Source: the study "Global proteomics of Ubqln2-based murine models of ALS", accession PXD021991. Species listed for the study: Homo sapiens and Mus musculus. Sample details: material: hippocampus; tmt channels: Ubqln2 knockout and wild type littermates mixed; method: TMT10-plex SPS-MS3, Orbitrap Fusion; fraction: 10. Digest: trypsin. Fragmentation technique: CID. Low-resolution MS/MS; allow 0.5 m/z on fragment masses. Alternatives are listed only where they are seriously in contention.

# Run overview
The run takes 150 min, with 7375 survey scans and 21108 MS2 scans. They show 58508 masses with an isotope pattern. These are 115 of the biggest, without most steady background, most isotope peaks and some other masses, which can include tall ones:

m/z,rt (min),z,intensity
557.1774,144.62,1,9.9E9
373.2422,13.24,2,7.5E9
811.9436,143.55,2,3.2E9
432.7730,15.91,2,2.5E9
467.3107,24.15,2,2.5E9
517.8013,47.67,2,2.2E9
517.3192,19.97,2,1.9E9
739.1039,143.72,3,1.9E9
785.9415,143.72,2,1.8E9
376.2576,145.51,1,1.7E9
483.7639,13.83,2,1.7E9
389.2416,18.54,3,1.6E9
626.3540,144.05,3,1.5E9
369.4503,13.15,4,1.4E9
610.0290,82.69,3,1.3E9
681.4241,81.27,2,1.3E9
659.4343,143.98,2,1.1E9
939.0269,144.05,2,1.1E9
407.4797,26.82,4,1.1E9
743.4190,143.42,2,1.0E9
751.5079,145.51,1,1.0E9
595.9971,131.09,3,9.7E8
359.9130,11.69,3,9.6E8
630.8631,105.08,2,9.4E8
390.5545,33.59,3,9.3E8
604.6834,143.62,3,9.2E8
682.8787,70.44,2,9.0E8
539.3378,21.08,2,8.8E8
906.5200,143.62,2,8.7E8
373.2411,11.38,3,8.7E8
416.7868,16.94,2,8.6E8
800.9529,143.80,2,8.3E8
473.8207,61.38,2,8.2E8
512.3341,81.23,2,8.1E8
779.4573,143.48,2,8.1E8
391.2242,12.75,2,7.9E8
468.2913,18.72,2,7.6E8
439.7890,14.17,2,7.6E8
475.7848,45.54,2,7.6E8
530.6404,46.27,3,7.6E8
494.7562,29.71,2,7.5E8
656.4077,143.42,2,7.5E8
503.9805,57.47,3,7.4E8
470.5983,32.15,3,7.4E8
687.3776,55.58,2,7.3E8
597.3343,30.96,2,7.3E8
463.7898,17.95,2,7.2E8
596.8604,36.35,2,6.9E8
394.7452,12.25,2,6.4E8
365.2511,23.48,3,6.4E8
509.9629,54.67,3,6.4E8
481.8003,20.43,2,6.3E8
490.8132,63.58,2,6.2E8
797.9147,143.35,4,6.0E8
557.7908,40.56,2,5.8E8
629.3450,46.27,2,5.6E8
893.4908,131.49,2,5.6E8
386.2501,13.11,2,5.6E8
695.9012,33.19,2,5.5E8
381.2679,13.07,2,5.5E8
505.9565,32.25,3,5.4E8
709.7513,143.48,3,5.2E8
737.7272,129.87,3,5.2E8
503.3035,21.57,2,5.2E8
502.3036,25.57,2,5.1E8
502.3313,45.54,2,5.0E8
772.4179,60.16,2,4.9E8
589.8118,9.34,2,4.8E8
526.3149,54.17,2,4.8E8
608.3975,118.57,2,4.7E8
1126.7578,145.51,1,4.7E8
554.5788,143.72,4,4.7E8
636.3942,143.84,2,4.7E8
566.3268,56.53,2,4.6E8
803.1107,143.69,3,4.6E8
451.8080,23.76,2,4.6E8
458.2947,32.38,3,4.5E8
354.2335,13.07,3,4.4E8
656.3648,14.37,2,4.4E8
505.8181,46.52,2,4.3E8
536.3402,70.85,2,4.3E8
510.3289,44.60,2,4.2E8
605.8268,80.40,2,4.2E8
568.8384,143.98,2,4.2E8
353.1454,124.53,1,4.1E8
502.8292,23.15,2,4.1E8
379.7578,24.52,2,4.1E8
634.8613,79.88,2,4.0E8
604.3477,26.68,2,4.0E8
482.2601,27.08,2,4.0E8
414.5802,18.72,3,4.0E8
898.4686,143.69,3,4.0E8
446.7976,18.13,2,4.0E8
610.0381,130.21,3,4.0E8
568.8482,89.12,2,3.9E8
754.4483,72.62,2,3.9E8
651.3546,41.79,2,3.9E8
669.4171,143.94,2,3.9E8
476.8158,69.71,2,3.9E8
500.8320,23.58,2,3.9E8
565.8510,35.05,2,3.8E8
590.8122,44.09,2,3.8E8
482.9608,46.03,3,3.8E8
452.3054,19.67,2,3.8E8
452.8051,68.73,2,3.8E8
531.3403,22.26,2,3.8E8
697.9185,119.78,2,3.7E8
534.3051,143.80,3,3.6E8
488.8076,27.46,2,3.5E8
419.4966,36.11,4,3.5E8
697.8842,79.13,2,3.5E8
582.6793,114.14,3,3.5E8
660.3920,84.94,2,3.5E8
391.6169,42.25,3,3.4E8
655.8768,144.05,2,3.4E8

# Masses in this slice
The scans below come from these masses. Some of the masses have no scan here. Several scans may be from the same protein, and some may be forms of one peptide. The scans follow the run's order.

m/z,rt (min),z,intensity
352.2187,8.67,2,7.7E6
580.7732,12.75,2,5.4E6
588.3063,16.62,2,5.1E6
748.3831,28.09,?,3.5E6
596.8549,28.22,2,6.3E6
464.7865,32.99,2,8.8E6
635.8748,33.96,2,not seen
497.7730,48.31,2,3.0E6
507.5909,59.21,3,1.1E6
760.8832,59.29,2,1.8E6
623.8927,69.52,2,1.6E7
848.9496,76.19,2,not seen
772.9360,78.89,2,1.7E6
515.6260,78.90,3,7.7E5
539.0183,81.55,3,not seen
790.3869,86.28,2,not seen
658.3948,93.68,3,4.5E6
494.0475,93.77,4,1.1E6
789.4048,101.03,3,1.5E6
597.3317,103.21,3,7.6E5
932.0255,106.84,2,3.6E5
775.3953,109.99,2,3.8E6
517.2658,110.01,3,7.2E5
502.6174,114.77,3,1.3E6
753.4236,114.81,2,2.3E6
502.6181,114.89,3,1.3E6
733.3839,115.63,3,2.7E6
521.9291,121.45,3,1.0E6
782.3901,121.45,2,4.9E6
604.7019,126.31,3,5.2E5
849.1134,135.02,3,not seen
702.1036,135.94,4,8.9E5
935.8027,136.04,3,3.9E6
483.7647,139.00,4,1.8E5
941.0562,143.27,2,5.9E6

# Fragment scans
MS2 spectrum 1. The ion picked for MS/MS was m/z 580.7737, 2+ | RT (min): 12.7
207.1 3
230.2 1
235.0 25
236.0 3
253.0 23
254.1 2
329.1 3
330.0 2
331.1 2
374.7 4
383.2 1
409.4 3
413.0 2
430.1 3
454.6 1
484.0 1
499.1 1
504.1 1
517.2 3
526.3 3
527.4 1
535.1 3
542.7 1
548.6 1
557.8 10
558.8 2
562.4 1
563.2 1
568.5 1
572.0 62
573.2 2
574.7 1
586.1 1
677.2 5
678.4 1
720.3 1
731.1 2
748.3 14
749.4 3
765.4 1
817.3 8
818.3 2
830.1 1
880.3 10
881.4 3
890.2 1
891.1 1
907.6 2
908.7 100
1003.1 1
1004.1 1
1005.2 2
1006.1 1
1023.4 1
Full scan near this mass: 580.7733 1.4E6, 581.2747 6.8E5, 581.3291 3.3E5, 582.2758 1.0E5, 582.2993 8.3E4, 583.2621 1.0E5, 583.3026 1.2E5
ID: (tmt)-TVSC(cam)AC(cam)PH
Confidence: near certain
Alternatives: n/a
Protein: Prolow-density lipoprotein receptor-related protein 1 (Lrp1, Q91ZX7)
Peak annotations: y(2)-H2O at 235.0 | y(2) at 253.0 | b(1) at 331.1 | y(3) at 413.0 | b(2) at 430.1 | b(3) at 517.2 | precursor-H2O++ at 572.0 | b(4) at 677.2 | b(4) M+1 at 678.4 | b(5) at 748.3 | b(5) M+1 at 749.4 | a(6) at 880.3

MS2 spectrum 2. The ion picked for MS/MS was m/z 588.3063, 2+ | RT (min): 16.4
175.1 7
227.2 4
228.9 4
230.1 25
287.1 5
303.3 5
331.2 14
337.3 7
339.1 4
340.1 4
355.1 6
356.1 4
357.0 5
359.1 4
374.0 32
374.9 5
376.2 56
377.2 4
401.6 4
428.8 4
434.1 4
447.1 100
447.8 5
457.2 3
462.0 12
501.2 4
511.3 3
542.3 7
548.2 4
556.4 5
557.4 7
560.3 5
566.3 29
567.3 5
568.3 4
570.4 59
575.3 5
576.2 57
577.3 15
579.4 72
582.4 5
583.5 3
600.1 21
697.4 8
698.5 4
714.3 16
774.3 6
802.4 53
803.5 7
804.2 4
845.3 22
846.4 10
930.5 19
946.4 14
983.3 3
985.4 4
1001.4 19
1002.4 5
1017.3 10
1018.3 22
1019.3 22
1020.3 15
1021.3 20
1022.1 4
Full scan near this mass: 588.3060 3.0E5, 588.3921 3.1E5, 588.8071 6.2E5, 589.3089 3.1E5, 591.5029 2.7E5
ID: (tmt)-TMNPEQAR
Confidence: near certain
Alternatives: n/a
Protein: Metabotropic glutamate receptor 7 (Grm7, Q68ED2)
Peak annotations: y(1) at 175.1 | a(1) at 303.3 | b(1) at 331.2 | y(3)-NH3 at 357.0 | y(3) at 374.0 | y(3) M+1 at 374.9 | a(2) at 434.1 | b(2) at 462.0 | a(3) at 548.2 | b(3) at 576.2 | b(3) M+1 at 577.3 | precursor-H2O++ at 579.4 | y(5) at 600.1 | y(6) at 714.3 | a(5) at 774.3 | b(5) at 802.4 | b(5) M+1 at 803.5 | y(7) at 845.3 | y(7) M+1 at 846.4 | b(6) at 930.5 | b(7)-H2O at 983.3 | b(7) at 1001.4 | b(7) M+1 at 1002.4

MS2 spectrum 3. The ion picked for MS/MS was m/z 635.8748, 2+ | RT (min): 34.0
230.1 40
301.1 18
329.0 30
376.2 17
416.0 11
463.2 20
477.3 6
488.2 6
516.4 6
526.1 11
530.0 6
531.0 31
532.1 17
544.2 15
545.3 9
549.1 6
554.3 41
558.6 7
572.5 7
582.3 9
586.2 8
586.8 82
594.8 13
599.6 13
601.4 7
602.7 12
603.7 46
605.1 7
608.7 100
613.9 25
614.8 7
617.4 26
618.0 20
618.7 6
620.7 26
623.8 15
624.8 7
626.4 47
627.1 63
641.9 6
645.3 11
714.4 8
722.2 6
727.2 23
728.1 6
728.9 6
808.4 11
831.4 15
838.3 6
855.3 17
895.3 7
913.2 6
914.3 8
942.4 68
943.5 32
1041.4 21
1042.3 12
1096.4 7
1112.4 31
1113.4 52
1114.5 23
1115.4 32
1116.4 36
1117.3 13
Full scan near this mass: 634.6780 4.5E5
ID: (tmt)-VSQTYSK(tmt)
Confidence: near certain
Alternatives: n/a
Protein: Adenylate cyclase type 9 (Adcy9, P51830)
Peak annotations: a(1) at 301.1 | b(1) at 329.0 | y(1) at 376.2 | b(2) at 416.0 | y(2) at 463.2 | a(3) at 516.4 | b(3)-H2O at 526.1 | b(3) at 544.2 | precursor-H2O++ at 627.1 | b(4) at 645.3 | y(4) at 727.2 | y(4) M+1 at 728.1 | b(5) at 808.4 | y(5)-NH3 at 838.3 | y(5) at 855.3 | b(6) at 895.3 | y(6) at 942.4 | y(6) M+1 at 943.5

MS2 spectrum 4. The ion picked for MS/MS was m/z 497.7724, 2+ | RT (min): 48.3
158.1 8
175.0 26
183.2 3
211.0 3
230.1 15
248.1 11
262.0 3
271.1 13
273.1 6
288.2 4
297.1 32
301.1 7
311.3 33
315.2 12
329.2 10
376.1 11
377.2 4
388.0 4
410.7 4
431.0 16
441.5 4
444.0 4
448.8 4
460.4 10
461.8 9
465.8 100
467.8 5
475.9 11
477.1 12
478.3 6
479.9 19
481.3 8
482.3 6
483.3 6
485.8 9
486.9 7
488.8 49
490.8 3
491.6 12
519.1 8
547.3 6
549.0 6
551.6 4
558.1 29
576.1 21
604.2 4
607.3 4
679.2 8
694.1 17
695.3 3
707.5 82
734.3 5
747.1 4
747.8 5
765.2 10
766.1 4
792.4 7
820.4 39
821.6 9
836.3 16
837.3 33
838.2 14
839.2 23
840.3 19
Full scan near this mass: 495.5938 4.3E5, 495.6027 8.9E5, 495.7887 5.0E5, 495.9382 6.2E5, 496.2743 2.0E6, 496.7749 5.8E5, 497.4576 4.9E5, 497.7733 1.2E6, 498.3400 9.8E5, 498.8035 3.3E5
ID: (tmt)-ASMGMLR
Confidence: near certain
Alternatives: n/a
Protein: Rho GTPase-activating protein 5 (Arhgap5, P97393)
Peak annotations: y(1) at 175.0 | y(2)-NH3 at 271.1 | a(1) at 273.1 | y(2) at 288.2 | b(1) at 301.1 | b(2) at 388.0 | y(4) at 475.9 | precursor-H2O++ at 488.8 | b(3) at 519.1 | b(4)-H2O at 558.1 | b(4) at 576.1 | y(5) at 607.3 | a(5) at 679.2 | y(6) at 694.1 | y(6) M+1 at 695.3 | b(6) at 820.4

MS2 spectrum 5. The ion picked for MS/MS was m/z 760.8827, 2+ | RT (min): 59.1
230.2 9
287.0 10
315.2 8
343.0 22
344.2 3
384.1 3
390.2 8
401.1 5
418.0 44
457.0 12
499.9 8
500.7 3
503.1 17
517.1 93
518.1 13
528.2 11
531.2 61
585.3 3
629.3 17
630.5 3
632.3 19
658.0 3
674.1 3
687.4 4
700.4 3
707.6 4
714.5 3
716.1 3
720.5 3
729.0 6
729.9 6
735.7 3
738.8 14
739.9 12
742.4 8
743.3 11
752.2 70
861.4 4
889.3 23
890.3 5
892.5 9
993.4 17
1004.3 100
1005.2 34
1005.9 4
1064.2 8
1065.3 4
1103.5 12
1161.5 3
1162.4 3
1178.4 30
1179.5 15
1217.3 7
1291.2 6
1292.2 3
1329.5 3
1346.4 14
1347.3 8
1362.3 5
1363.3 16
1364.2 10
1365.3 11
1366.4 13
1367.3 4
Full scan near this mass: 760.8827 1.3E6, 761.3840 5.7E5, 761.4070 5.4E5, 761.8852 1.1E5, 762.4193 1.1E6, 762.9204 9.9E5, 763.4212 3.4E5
ID: (tmt)-INATMEDVNER
Confidence: near certain
Alternatives: n/a
Protein: Ubiquitin conjugation factor E4 B (Ube4b, Q9ES00)
Peak annotations: y(2)-NH3 at 287.0 | a(1) at 315.2 | b(1) at 343.0 | y(3)-NH3 at 401.1 | y(3) at 418.0 | b(2) at 457.0 | y(4) at 517.1 | y(4) M+1 at 518.1 | b(3) at 528.2 | b(4) at 629.3 | b(4) M+1 at 630.5 | y(5) at 632.3 | b(5)-H2O at 742.4 | b(5)-NH3 or y(6)-H2O at 743.3 | b(6) at 889.3 | b(6) M+1 at 890.3 | y(8) at 993.4 | b(7) at 1004.3 | b(7) M+1 at 1005.2 | y(9) at 1064.2 | y(9) M+1 at 1065.3 | b(8) at 1103.5 | y(10)-NH3 at 1161.5 | y(10) at 1178.4 | y(10) M+1 at 1179.5 | b(9) at 1217.3 | b(10)-NH3 at 1329.5 | b(10) at 1346.4 | b(10) M+1 at 1347.3

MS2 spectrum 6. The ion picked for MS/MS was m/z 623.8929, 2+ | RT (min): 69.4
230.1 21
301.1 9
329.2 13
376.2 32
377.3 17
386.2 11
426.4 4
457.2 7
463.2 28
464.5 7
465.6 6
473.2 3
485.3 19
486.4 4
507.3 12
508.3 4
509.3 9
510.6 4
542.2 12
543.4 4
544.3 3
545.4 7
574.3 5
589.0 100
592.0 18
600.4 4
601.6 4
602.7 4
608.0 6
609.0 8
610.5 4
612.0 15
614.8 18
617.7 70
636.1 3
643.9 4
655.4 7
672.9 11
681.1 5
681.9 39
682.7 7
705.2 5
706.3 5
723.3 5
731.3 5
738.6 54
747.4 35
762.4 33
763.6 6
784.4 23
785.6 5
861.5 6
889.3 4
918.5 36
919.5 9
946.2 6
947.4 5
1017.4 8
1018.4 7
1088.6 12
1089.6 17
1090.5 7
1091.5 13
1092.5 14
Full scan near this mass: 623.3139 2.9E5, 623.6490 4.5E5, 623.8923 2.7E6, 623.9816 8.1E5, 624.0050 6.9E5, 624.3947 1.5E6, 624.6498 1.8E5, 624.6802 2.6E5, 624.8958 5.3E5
ID: (tmt)-VGVGLESK(tmt)
Confidence: near certain
Alternatives: n/a
Protein: Tripartite motif-containing protein 46 (Trim46, Q7TNM2)
Peak annotations: a(1) at 301.1 | b(1) at 329.2 | y(1) at 376.2 | b(2) at 386.2 | a(3) at 457.2 | y(2) at 463.2 | b(3) at 485.3 | b(3) M+1 at 486.4 | b(4) at 542.2 | y(3)-H2O at 574.3 | precursor-H2O++ at 614.8 | b(5) at 655.4 | y(5) at 762.4 | y(5) M+1 at 763.6 | b(6) at 784.4 | y(6) at 861.5 | y(7) at 918.5 | y(7) M+1 at 919.5

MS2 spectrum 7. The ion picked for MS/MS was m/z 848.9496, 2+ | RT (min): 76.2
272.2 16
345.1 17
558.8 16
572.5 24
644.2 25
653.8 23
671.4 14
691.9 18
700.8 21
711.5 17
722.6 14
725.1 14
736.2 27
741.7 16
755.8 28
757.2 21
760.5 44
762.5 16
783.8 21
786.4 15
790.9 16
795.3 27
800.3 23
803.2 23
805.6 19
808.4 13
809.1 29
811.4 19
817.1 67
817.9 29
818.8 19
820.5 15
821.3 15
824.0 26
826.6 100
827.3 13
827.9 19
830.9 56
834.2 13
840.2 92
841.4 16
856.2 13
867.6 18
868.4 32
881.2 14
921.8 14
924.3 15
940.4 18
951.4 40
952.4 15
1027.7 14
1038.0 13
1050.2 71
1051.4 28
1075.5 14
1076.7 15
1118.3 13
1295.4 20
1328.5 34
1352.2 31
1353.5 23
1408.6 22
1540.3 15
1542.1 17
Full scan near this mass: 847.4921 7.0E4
ID: (tmt)-DGPTASC(cam)TVPLPPR
Confidence: very likely
Alternatives: n/a
Protein: Tripartite motif-containing protein 46 (Trim46, Q7TNM2)
Peak annotations: y(2) at 272.2 | b(1) at 345.1 | b(5) at 671.4 | y(7)-NH3 at 762.5 | precursor-H2O++ at 840.2 | b(11) at 1328.5

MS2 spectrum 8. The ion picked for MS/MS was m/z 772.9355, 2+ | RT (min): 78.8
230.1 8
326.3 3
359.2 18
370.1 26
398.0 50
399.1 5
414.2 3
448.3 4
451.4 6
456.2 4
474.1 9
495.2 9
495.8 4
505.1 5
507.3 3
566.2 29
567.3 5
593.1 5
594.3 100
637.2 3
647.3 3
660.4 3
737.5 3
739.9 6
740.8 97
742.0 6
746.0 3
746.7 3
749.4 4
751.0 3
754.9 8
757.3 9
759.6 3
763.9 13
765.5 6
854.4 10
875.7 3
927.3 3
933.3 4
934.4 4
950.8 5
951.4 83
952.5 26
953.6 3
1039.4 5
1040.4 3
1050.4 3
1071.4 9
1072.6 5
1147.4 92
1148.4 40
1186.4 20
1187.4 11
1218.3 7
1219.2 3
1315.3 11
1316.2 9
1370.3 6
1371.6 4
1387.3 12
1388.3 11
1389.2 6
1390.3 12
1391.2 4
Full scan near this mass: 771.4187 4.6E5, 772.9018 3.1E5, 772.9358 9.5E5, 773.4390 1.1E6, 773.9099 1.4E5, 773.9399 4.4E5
ID: (tmt)-PAPVPPPGEDALR
Confidence: near certain
Alternatives: n/a
Protein: Synaptotagmin-7 (Syt7, A0A498WGM0)
Peak annotations: y(3) at 359.2 | a(2) at 370.1 | b(2) at 398.0 | b(2) M+1 at 399.1 | y(4)-H2O at 456.2 | y(4) at 474.1 | b(3) at 495.2 | a(4) at 566.2 | b(4) at 594.3 | y(6) at 660.4 | y(7) at 757.3 | precursor-H2O++ at 763.9 | y(8) at 854.4 | y(9)-H2O at 933.3 | y(9) at 951.4 | y(9) M+1 at 952.5 | y(10) at 1050.4 | b(9) at 1071.4 | b(9) M+1 at 1072.6 | y(11) at 1147.4 | y(11) M+1 at 1148.4 | b(10) at 1186.4 | b(10) M+1 at 1187.4

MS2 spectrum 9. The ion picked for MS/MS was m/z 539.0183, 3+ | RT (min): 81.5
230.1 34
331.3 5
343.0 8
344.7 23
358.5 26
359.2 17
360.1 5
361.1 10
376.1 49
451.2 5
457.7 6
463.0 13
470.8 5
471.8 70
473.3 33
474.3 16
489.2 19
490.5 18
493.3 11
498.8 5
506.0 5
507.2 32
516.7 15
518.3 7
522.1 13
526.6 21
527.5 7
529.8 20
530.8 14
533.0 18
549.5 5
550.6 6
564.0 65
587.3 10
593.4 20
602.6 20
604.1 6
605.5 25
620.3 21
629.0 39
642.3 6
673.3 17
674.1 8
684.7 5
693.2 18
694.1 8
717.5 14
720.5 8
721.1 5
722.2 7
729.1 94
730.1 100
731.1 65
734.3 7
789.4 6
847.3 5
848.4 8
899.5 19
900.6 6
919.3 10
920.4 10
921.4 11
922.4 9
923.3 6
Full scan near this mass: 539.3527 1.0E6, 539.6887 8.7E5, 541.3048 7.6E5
ID: (tmt)-EK(tmt)PEALLK(tmt)
Confidence: toss-up
Alternatives: (tmt)-EALRSRAIIK(tmt) [toss-up]
More than one sequence is compatible with the scan.
Protein: Gem-associated protein 5 (Gemin5, Q8BX17), if the peptide is right
Peak annotations, taking the likeliest candidate: y(1) at 376.1 | b(4)++ at 471.8 | y(2) at 489.2 | b(5)++ at 507.2 | precursor-H2O+++ at 533.0 | b(6)++ at 564.0 | y(7)++ at 629.0 | y(4) at 673.3 | y(4) M+1 at 674.1 | y(6) at 899.5 | y(6) M+1 at 900.6

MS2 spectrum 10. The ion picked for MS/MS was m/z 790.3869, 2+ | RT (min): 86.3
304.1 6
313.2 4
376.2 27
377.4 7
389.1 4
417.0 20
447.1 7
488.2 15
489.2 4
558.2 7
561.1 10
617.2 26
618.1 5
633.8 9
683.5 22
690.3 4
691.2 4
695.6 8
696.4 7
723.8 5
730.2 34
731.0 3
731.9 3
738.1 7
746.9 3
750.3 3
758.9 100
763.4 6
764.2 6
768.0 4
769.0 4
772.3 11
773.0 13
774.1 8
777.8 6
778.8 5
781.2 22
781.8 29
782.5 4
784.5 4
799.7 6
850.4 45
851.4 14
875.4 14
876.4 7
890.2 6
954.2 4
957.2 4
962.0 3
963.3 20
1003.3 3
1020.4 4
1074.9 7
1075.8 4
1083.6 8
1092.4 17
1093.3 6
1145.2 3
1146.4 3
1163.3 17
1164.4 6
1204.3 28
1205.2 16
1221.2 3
ID: (ac)-M(ox)NLAEIC(cam)ENAK(tmt)
Confidence: near certain
Alternatives: n/a
Protein: Katanin p60 ATPase-containing subunit A-like 1 (Katnal1, Q8K0T4)
Peak annotations: b(2) at 304.1 | y(1) at 376.2 | y(1) M+1 at 377.4 | a(3) at 389.1 | b(3) at 417.0 | y(2) at 447.1 | b(4) at 488.2 | b(4) M+1 at 489.2 | y(3) at 561.1 | b(5) at 617.2 | b(5) M+1 at 618.1 | y(4) at 690.3 | y(10)++ at 695.6 | b(6) at 730.2 | b(6) M+1 at 731.0 | precursor-H2O++ at 781.2 | y(5) at 850.4 | y(5) M+1 at 851.4 | b(7) at 890.2 | y(6) at 963.3 | y(7) at 1092.4 | y(7) M+1 at 1093.3 | y(8) at 1163.3 | y(8) M+1 at 1164.4 | b(10) at 1204.3 | b(10) M+1 at 1205.2

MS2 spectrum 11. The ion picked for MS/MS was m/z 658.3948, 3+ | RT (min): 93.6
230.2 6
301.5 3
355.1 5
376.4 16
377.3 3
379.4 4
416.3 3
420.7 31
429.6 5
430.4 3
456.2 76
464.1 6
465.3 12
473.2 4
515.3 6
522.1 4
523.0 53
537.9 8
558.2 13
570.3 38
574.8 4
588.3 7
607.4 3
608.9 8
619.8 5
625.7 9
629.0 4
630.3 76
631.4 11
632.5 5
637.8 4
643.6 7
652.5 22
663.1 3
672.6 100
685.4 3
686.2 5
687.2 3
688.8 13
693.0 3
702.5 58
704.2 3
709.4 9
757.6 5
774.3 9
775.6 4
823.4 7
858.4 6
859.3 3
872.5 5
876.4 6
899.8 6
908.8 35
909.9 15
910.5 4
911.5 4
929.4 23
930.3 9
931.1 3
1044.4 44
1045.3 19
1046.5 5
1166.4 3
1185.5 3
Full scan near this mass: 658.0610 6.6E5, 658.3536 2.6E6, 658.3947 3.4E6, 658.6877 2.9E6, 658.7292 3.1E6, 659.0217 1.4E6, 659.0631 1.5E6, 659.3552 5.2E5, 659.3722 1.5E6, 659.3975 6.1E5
ID: (tmt)-VGEDPATFK(tmt)PPK(tmt)
Confidence: near certain
Alternatives: n/a
Protein: Putative monooxygenase p33MONOX (P33monox, Q9DBN4)
Peak annotations: y(1) at 376.4 | y(1) M+1 at 377.3 | y(2)-NH3 at 456.2 | y(2) at 473.2 | b(3) at 515.3 | y(3) at 570.3 | y(6)++ at 588.3 | b(4) at 630.3 | b(4) M+1 at 631.4 | precursor-H2O+++ at 652.5 | y(8)++ at 672.6 | b(9)++ at 702.5 | b(5)-H2O at 709.4 | y(4)-NH3 at 910.5

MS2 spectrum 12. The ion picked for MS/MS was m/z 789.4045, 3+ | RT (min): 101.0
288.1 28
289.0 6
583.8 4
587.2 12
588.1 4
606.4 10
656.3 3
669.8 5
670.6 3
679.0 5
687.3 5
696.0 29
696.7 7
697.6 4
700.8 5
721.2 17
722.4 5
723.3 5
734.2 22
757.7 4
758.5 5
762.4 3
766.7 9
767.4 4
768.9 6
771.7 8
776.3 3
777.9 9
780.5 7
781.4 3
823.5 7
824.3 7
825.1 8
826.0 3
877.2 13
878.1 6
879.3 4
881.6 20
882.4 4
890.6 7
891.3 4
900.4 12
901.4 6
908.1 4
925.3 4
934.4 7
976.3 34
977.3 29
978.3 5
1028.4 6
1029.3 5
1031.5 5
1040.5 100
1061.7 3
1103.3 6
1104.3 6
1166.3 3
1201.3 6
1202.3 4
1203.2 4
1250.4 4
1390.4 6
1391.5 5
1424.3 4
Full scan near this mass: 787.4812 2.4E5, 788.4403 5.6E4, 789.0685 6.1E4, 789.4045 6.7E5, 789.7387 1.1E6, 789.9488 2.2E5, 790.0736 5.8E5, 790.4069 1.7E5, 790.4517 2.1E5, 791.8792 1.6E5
ID: (tmt)-C(cam)TDN(deam)GVVPQHQLSISPDIR
Confidence: near certain
Alternatives: n/a
Protein: Adenylate cyclase type 9 (Adcy9, P51830)
Peak annotations: y(2) at 288.1 | y(5) at 587.2 | b(10)++ at 669.8 | y(12)++ at 696.0 | b(4) at 721.2 | b(4) M+1 at 722.4 | b(11)++ at 734.2 | y(15)++ at 823.5 | b(6) at 877.2 | b(6) M+1 at 878.1 | y(8) at 900.4 | y(8) M+1 at 901.4 | b(7) at 976.3 | y(9) at 1028.4 | b(17)++ at 1040.5 | b(9) at 1201.3 | b(9) M+1 at 1202.3

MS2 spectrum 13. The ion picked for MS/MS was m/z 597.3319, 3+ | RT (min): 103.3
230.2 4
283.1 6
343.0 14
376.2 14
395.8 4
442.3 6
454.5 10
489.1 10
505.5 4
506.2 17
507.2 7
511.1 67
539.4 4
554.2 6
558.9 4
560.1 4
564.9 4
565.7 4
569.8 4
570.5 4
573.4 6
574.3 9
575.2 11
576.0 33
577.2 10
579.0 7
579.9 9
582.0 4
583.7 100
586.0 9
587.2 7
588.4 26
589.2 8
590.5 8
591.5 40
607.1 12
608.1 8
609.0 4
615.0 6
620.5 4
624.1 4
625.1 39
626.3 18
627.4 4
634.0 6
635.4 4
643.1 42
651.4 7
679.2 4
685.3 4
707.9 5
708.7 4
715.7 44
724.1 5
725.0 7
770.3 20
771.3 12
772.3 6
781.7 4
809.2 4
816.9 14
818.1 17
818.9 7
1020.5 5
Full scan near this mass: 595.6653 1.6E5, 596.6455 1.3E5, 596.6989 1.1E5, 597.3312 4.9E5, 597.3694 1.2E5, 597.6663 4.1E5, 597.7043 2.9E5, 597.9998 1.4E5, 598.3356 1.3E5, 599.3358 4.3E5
ID: (tmt)-GPGLAPGQIYTYPAR
Confidence: toss-up
Alternatives: (tmt)-GPGLAPGQLYTYPAR [toss-up]
Leucine and isoleucine cannot be told apart here.
Protein: Zinc finger protein neuro-d4 (Dpf1, Q9QX66) (or a close relative)
Peak annotations, taking the likeliest candidate: y(3) at 343.0 | y(7)++ at 442.3 | b(8)++ at 454.5 | y(4)-NH3 at 489.1 | y(4) or y(8)++ at 506.2 | b(9)++ at 511.1 | b(4) at 554.2 | y(10)-H2O++ at 574.3 | precursor-H2O+++ at 591.5 | y(5) at 607.1 | b(5) at 625.1 | b(5) M+1 at 626.3 | b(11)++ at 643.1 | y(6) at 770.3 | y(6) M+1 at 771.3 | b(9) at 1020.5

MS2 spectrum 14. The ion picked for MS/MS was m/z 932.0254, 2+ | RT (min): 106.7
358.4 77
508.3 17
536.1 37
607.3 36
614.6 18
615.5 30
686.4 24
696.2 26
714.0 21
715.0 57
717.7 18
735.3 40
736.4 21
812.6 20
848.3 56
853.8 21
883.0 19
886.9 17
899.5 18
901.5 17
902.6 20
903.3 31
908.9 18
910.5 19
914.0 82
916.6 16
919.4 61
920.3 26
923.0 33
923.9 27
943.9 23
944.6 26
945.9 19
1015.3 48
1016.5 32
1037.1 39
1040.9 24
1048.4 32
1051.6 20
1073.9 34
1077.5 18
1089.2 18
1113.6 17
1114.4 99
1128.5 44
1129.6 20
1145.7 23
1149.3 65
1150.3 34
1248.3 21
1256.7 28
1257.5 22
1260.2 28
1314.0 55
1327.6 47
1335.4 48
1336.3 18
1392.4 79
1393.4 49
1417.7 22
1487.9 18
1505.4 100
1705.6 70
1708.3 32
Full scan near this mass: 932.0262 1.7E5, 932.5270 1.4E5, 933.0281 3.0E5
ID: (tmt)-QIGSVTEAIQAC(cam)K(tmt)
Confidence: near certain
Alternatives: n/a
Protein: Gamma-enolase (Eno2, P17183)
Peak annotations: y(2) at 536.1 | y(3) at 607.3 | a(5) at 686.4 | b(5)-H2O at 696.2 | y(4) at 735.3 | y(4) M+1 at 736.4 | y(5) at 848.3 | y(6) at 919.4 | y(6) M+1 at 920.3 | precursor-H2O++ at 923.0 | b(7) at 944.6 | b(8) at 1015.3 | b(8) M+1 at 1016.5 | y(7) at 1048.4 | b(9) at 1128.5 | b(9) M+1 at 1129.6 | y(8) at 1149.3 | y(8) M+1 at 1150.3 | y(9) at 1248.3 | b(10) at 1256.7 | b(10) M+1 at 1257.5 | b(11) at 1327.6 | y(10) at 1335.4 | y(10) M+1 at 1336.3 | y(11) at 1392.4 | y(11) M+1 at 1393.4 | y(12) at 1505.4

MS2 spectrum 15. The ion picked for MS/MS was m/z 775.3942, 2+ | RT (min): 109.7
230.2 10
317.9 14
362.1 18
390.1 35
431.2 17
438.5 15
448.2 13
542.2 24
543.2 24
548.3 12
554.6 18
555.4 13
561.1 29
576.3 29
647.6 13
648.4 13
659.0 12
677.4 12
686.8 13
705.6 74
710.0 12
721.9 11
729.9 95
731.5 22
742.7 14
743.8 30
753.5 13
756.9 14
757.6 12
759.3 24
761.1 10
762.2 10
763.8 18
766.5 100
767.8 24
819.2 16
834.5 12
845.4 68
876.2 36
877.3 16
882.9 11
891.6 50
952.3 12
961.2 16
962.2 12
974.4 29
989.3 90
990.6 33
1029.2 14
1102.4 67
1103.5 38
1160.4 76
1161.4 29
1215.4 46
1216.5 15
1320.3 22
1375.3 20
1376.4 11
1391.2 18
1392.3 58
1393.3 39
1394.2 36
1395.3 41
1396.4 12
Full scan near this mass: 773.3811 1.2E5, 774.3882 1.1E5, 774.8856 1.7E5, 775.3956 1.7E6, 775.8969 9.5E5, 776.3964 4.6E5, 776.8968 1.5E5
ID: (tmt)-C(cam)WENGIILC(cam)R
Confidence: near certain
Alternatives: n/a
Protein: Dedicator of cytokinesis protein 4 (Dock4, P59764)
Peak annotations: a(1) at 362.1 | b(1) at 390.1 | y(3) at 448.2 | a(2) at 548.3 | y(4) at 561.1 | b(2) at 576.3 | y(6) at 731.5 | precursor-H2O++ at 766.5 | b(4) at 819.2 | y(7) at 845.4 | b(5) at 876.2 | b(5) M+1 at 877.3 | y(8) at 974.4 | b(6) at 989.3 | b(7) at 1102.4 | b(7) M+1 at 1103.5 | y(9) at 1160.4 | y(9) M+1 at 1161.4 | b(8) at 1215.4 | b(8) M+1 at 1216.5

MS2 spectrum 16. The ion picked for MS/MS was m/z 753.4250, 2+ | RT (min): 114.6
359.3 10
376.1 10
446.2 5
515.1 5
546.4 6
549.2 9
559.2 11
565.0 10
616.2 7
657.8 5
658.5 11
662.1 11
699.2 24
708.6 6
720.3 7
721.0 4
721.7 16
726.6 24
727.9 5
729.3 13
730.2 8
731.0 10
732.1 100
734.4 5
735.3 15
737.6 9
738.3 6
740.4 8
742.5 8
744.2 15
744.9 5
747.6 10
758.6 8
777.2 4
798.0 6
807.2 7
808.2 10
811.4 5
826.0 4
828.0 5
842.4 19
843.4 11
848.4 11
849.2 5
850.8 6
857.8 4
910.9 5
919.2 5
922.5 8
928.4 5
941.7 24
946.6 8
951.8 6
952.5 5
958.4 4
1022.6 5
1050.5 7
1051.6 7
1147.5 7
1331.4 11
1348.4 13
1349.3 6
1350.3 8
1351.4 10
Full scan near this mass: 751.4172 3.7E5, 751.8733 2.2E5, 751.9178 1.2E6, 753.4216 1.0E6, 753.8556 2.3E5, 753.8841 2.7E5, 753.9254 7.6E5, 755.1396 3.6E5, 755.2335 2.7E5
ID: (tmt)-ESLVALVSTSDR
Confidence: near certain
Alternatives: n/a
Protein: Protocadherin-8 (Pcdh8, Q7TSK3)
Peak annotations: b(1) at 359.3 | b(2) at 446.2 | b(3) at 559.2 | y(5) at 565.0 | b(5) at 729.3 | b(5) M+1 at 730.2 | precursor-H2O++ at 744.2 | y(7) at 777.2 | b(6) at 842.4 | b(6) M+1 at 843.4 | y(8) at 848.4 | b(7) at 941.7 | y(11) at 1147.5 | b(11) at 1331.4

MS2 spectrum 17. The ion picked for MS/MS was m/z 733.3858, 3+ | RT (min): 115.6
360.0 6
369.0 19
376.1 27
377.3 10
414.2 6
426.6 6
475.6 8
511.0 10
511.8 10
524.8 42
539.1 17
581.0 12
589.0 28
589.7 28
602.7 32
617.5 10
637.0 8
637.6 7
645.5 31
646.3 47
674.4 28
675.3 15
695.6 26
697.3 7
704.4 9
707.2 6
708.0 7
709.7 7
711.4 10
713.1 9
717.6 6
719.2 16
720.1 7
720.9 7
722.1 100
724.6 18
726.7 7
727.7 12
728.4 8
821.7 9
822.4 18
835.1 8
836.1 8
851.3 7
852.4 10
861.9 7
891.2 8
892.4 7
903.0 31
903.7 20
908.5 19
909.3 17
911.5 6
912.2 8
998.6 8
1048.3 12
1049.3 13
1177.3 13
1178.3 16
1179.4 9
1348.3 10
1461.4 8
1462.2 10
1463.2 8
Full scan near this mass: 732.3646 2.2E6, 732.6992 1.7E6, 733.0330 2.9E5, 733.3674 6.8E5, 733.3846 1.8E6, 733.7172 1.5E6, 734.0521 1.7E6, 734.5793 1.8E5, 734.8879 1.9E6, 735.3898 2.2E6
ID: (tmt)-MTNGAMNVEIGNPTYK(tmt)
Confidence: near certain
Alternatives: n/a
Protein: Prolow-density lipoprotein receptor-related protein 1 (Lrp1, Q91ZX7)
Peak annotations: y(4)++ at 369.0 | y(1) at 376.1 | b(8)++ at 524.8 | y(2) at 539.1 | b(9)++ at 589.7 | b(10)++ at 646.3 | b(11)++ at 674.4 | y(4)-H2O at 719.2 | y(4)-H2O M+1 at 720.1 | b(12)-H2O++ at 722.1 | b(6) at 835.1 | y(5) at 851.3 | y(6)-NH3 at 891.2 | b(15)-H2O++ at 903.0 | y(6) at 908.5 | b(8) at 1048.3 | b(9) at 1177.3 | b(12) at 1461.4

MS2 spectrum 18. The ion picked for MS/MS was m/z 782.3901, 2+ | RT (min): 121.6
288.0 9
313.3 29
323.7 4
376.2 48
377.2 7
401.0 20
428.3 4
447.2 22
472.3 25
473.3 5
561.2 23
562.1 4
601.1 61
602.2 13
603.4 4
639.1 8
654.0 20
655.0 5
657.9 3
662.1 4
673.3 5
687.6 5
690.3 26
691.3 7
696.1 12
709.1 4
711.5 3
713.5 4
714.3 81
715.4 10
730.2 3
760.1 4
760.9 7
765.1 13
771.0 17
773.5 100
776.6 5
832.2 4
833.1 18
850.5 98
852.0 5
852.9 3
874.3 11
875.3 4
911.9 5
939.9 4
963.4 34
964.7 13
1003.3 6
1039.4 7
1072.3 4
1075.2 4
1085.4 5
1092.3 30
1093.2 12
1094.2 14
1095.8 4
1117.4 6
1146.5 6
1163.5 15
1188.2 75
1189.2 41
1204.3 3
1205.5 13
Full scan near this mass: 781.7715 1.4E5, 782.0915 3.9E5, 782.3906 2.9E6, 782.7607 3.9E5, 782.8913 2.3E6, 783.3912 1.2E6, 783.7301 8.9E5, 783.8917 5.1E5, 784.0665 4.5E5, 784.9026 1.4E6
Compared with scan 10, the neutral mass is about 15.99 Da lighter. Recurring here: scan 10's y(1), y(2), y(3), y(4), y(5), y(6), y(7) and y(8). Moved by the same mass: scan 10's b(2) to 288.0, b(3) to 401.0, b(4) to 472.3, b(5) to 601.1, b(6) to 714.3.
ID: (ac)-MNLAEIC(cam)ENAK(tmt)
Confidence: near certain
Alternatives: n/a
Protein: Katanin p60 ATPase-containing subunit A-like 1 (Katnal1, Q8K0T4)
Peak annotations: b(2) at 288.0 | y(1) at 376.2 | y(1) M+1 at 377.2 | b(3) at 401.0 | y(2) at 447.2 | b(4) at 472.3 | b(4) M+1 at 473.3 | y(3) at 561.2 | y(3) M+1 at 562.1 | b(5) at 601.1 | b(5) M+1 at 602.2 | y(9)++ at 639.1 | y(4)-NH3 at 673.3 | y(4) at 690.3 | y(4) M+1 at 691.3 | y(10)++ or b(6)-H2O at 696.1 | b(6) at 714.3 | b(6) M+1 at 715.4 | precursor-H2O++ at 773.5 | y(5)-H2O at 832.2 | y(5) at 850.5 | b(7) at 874.3 | b(7) M+1 at 875.3 | y(6) at 963.4 | b(8) at 1003.3 | y(7) at 1092.3 | y(7) M+1 at 1093.2 | b(9) at 1117.4 | y(8)-NH3 at 1146.5 | y(8) at 1163.5 | b(10) at 1188.2 | b(10) M+1 at 1189.2

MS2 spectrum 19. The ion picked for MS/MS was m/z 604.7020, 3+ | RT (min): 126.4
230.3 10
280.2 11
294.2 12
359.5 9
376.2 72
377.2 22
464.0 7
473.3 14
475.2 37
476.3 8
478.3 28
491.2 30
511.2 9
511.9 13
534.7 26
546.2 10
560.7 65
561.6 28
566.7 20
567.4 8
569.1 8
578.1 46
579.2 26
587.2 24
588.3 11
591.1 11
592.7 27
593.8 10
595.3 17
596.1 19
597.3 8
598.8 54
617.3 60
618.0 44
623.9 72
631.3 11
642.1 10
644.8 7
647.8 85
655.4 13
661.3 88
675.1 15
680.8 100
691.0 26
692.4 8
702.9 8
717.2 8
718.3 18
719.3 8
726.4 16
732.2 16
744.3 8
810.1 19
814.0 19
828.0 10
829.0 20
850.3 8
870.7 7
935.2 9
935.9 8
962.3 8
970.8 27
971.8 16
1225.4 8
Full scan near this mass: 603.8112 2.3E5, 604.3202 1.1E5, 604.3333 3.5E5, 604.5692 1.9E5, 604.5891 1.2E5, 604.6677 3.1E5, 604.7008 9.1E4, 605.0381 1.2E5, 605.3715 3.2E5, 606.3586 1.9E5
ID: (tmt)-K(tmt)PAAELIQAAWR
Confidence: very likely
Alternatives: n/a
Protein: Potassium voltage-gated channel subfamily KQT member 3 (Kcnq3, Q8K3F6)
Peak annotations: b(1)++ at 294.2 | b(5)++ at 478.3 | b(1) at 587.2 | b(1) M+1 at 588.3 | precursor-H2O+++ at 598.8 | y(5) at 631.3 | b(8)++ at 655.4 | b(9)++ at 691.0 | b(10)++ at 726.4 | y(6) at 744.3

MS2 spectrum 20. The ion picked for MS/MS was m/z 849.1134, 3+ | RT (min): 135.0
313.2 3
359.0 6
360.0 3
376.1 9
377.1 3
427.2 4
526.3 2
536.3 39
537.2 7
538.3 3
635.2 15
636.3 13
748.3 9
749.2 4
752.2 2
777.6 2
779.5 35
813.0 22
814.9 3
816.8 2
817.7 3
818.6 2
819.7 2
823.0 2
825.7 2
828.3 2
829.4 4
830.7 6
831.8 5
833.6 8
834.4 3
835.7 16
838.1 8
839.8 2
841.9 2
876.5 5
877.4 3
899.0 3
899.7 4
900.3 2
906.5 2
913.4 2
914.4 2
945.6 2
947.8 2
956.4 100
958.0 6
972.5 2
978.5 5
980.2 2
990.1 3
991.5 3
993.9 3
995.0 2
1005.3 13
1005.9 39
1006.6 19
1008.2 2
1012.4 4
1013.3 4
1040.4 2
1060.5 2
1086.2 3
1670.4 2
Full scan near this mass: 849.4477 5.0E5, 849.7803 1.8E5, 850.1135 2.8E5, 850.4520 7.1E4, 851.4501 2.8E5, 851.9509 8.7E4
ID: (tmt)-EPSSGPEVSEEQALQLVC(cam)K(tmt)
Confidence: near certain
Alternatives: n/a
Protein: Ubiquitin conjugation factor E4 B (Ube4b, Q9ES00)
Peak annotations: b(1) at 359.0 | y(1) at 376.1 | y(1) M+1 at 377.1 | y(2) at 536.3 | y(2) M+1 at 537.2 | y(3) at 635.2 | y(4) at 748.3 | y(4) M+1 at 749.2 | y(12)++ at 816.8 | b(14)++ at 835.7 | y(5) at 876.5 | y(5) M+1 at 877.4 | b(7) at 913.4 | b(16)++ at 956.4 | b(17)++ at 1005.9 | b(8) at 1012.4 | y(7) at 1060.5

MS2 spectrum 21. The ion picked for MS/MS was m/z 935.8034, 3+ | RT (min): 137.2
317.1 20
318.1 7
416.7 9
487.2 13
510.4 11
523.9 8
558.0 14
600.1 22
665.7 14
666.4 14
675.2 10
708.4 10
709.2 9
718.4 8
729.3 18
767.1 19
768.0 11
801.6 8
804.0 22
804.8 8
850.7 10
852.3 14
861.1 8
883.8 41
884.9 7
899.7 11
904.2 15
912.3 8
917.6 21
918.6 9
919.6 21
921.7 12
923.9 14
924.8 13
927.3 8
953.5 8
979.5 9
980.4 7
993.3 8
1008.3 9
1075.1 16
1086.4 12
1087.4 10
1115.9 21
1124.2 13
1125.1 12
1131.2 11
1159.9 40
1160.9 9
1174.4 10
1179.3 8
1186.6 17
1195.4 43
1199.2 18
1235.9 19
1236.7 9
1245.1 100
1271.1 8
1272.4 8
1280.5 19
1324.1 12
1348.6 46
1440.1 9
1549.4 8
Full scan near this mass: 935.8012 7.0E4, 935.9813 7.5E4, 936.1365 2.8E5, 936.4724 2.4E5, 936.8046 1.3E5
ID: (tmt)-GAASSTDSLDTLSNGPEGC(cam)VVAAVAAR
Confidence: very likely
Alternatives: n/a
Protein: Neurofilament heavy polypeptide (Nefh, P19246)
Peak annotations: y(3) at 317.1 | y(5) at 487.2 | b(13)++ at 718.4 | y(15)++ at 729.3 | b(15)++ at 804.0 | b(16)++ at 852.3 | b(20)++ at 1075.1 | b(22)++ at 1159.9 | b(23)-H2O++ at 1186.6 | b(23)++ at 1195.4 | b(24)++ at 1245.1 | b(25)++ at 1280.5 | b(12) at 1348.6

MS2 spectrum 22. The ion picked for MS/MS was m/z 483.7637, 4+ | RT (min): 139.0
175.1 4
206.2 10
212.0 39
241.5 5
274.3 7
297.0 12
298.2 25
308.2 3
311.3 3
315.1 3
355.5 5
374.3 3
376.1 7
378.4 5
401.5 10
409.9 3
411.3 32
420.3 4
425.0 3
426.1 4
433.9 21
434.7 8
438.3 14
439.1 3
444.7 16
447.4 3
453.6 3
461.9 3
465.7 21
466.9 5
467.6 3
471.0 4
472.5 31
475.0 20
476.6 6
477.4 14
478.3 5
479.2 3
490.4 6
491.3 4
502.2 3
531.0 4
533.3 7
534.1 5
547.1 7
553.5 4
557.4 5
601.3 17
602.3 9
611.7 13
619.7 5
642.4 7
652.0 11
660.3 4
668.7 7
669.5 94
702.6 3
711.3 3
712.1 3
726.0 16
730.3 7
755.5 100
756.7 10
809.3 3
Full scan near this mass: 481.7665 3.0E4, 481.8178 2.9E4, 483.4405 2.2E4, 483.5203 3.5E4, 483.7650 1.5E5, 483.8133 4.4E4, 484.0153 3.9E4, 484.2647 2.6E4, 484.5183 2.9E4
ID: (tmt)-LEQ(deam)EHLLEDIAHVR
Confidence: near certain
Alternatives: n/a
Protein: Neurofilament heavy polypeptide (Nefh, P19246)
Peak annotations: y(1) at 175.1 | y(3)++ at 206.2 | y(2) at 274.3 | y(5)++ at 298.2 | y(3) at 411.3 | y(7)++ at 420.3 | y(11)+++ at 444.7 | b(2) at 472.5 | y(9)++ at 533.3 | b(3) at 601.3 | b(8)++ at 611.7 | b(9)++ at 669.5 | b(10)++ at 726.0 | b(4) at 730.3

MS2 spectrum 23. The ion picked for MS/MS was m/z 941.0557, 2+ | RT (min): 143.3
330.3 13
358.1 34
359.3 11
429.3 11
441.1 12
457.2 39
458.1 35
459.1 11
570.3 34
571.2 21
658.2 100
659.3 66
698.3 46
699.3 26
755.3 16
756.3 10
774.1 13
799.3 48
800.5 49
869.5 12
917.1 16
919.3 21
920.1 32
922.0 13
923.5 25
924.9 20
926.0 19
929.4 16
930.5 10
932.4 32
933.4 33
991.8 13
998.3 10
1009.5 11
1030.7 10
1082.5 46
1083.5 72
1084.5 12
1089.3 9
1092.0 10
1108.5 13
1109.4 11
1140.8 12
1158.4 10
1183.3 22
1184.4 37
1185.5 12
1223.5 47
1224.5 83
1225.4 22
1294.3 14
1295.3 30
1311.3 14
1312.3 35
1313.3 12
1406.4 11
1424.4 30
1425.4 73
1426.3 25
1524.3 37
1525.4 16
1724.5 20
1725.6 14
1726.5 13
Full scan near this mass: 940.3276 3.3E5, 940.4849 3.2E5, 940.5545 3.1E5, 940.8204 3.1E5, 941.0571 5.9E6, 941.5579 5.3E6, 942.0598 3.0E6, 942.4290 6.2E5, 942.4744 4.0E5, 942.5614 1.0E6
ID: (tmt)-QVIQTPLVDSLPVSR
Confidence: near certain
Alternatives: n/a
Protein: Myotubularin-related protein 5 (Sbf1, Q6ZPE2)
Peak annotations: b(1) at 358.1 | b(1) M+1 at 359.3 | a(2) at 429.3 | y(4)-NH3 at 441.1 | b(2) at 457.2 | b(3) at 570.3 | y(5) at 571.2 | y(6) at 658.2 | b(4) at 698.3 | b(4) M+1 at 699.3 | y(7)-H2O at 755.3 | b(5) at 799.3 | precursor-H2O++ at 932.4 | b(7) at 1009.5 | y(10) at 1082.5 | b(8) at 1108.5 | b(8) M+1 at 1109.4 | b(9) at 1223.5

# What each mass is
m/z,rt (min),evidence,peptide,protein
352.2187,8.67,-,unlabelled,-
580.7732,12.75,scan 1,(tmt)-TVSC(cam)AC(cam)PH,Lrp1
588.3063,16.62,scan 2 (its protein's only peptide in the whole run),(tmt)-TMNPEQAR,Grm7 (rests on one peptide)
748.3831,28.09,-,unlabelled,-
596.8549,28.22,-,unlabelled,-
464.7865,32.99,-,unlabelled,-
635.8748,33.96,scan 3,(tmt)-VSQTYSK(tmt),Adcy9
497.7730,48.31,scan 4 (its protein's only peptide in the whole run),(tmt)-ASMGMLR,Arhgap5 (rests on one peptide)
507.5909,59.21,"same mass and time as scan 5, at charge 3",(tmt)-INATMEDVNER,Ube4b
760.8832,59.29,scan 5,(tmt)-INATMEDVNER,Ube4b
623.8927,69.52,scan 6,(tmt)-VGVGLESK(tmt),Trim46
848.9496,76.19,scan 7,(tmt)-DGPTASC(cam)TVPLPPR,Trim46
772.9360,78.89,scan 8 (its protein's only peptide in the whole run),(tmt)-PAPVPPPGEDALR,Syt7 (rests on one peptide)
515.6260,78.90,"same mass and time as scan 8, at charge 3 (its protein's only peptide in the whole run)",(tmt)-PAPVPPPGEDALR,Syt7 (rests on one peptide)
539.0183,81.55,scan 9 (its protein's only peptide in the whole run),(tmt)-EK(tmt)PEALLK(tmt) (uncertain),"Gemin5, if the peptide is right (rests on one peptide)"
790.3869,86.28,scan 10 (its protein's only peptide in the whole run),(ac)-M(ox)NLAEIC(cam)ENAK(tmt),Katnal1 (rests on one peptide)
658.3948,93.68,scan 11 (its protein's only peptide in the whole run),(tmt)-VGEDPATFK(tmt)PPK(tmt),P33monox (rests on one peptide)
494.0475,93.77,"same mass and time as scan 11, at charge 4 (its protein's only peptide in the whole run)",(tmt)-VGEDPATFK(tmt)PPK(tmt),P33monox (rests on one peptide)
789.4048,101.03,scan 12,(tmt)-C(cam)TDN(deam)GVVPQHQLSISPDIR,Adcy9
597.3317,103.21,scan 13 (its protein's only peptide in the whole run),(tmt)-GPGLAPGQIYTYPAR (I or L uncertain),Dpf1 (or a close relative) (rests on one peptide)
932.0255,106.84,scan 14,(tmt)-QIGSVTEAIQAC(cam)K(tmt),Eno2
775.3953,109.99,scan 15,(tmt)-C(cam)WENGIILC(cam)R,Dock4
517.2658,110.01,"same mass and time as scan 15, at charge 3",(tmt)-C(cam)WENGIILC(cam)R,Dock4
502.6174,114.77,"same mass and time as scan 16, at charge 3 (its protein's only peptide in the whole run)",(tmt)-ESLVALVSTSDR,Pcdh8 (rests on one peptide)
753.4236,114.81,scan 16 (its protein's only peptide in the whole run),(tmt)-ESLVALVSTSDR,Pcdh8 (rests on one peptide)
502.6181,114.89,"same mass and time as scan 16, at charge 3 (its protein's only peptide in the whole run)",(tmt)-ESLVALVSTSDR,Pcdh8 (rests on one peptide)
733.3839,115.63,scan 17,(tmt)-MTNGAMNVEIGNPTYK(tmt),Lrp1
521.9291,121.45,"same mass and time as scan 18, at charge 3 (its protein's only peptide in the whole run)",(ac)-MNLAEIC(cam)ENAK(tmt),Katnal1 (rests on one peptide)
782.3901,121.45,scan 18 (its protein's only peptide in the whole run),(ac)-MNLAEIC(cam)ENAK(tmt),Katnal1 (rests on one peptide)
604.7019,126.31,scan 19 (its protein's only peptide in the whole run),(tmt)-K(tmt)PAAELIQAAWR,Kcnq3 (rests on one peptide)
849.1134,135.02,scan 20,(tmt)-EPSSGPEVSEEQALQLVC(cam)K(tmt),Ube4b
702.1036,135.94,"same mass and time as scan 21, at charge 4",(tmt)-GAASSTDSLDTLSNGPEGC(cam)VVAAVAAR,Nefh
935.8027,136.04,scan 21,(tmt)-GAASSTDSLDTLSNGPEGC(cam)VVAAVAAR,Nefh
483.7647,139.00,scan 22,(tmt)-LEQ(deam)EHLLEDIAHVR,Nefh
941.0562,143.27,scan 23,(tmt)-QVIQTPLVDSLPVSR,Sbf1

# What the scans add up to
- Scans 1 and 17: 2 peptides of Prolow-density lipoprotein receptor-related protein 1 (Lrp1, Q91ZX7). These scans cover residues 1561-1568 and 4460-4475 of its 4545 residues.
- Scans 3 and 12: 2 peptides of Adenylate cyclase type 9 (Adcy9, P51830). These scans cover residues 1046-1052 and 1245-1263 of its 1353 residues.
- Scans 5 and 20: 2 peptides of Ubiquitin conjugation factor E4 B (Ube4b, Q9ES00). These scans cover residues 146-164 and 598-608 of its 1173 residues.
- Scans 6 and 7: 2 peptides of Tripartite motif-containing protein 46 (Trim46, Q7TNM2). These scans cover residues 607-614 and 677-690 of its 759 residues.
- Scans 21 and 22: 2 peptides of Neurofilament heavy polypeptide (Nefh, P19246). These scans cover residues 67-93 and 167-180 of its 1090 residues.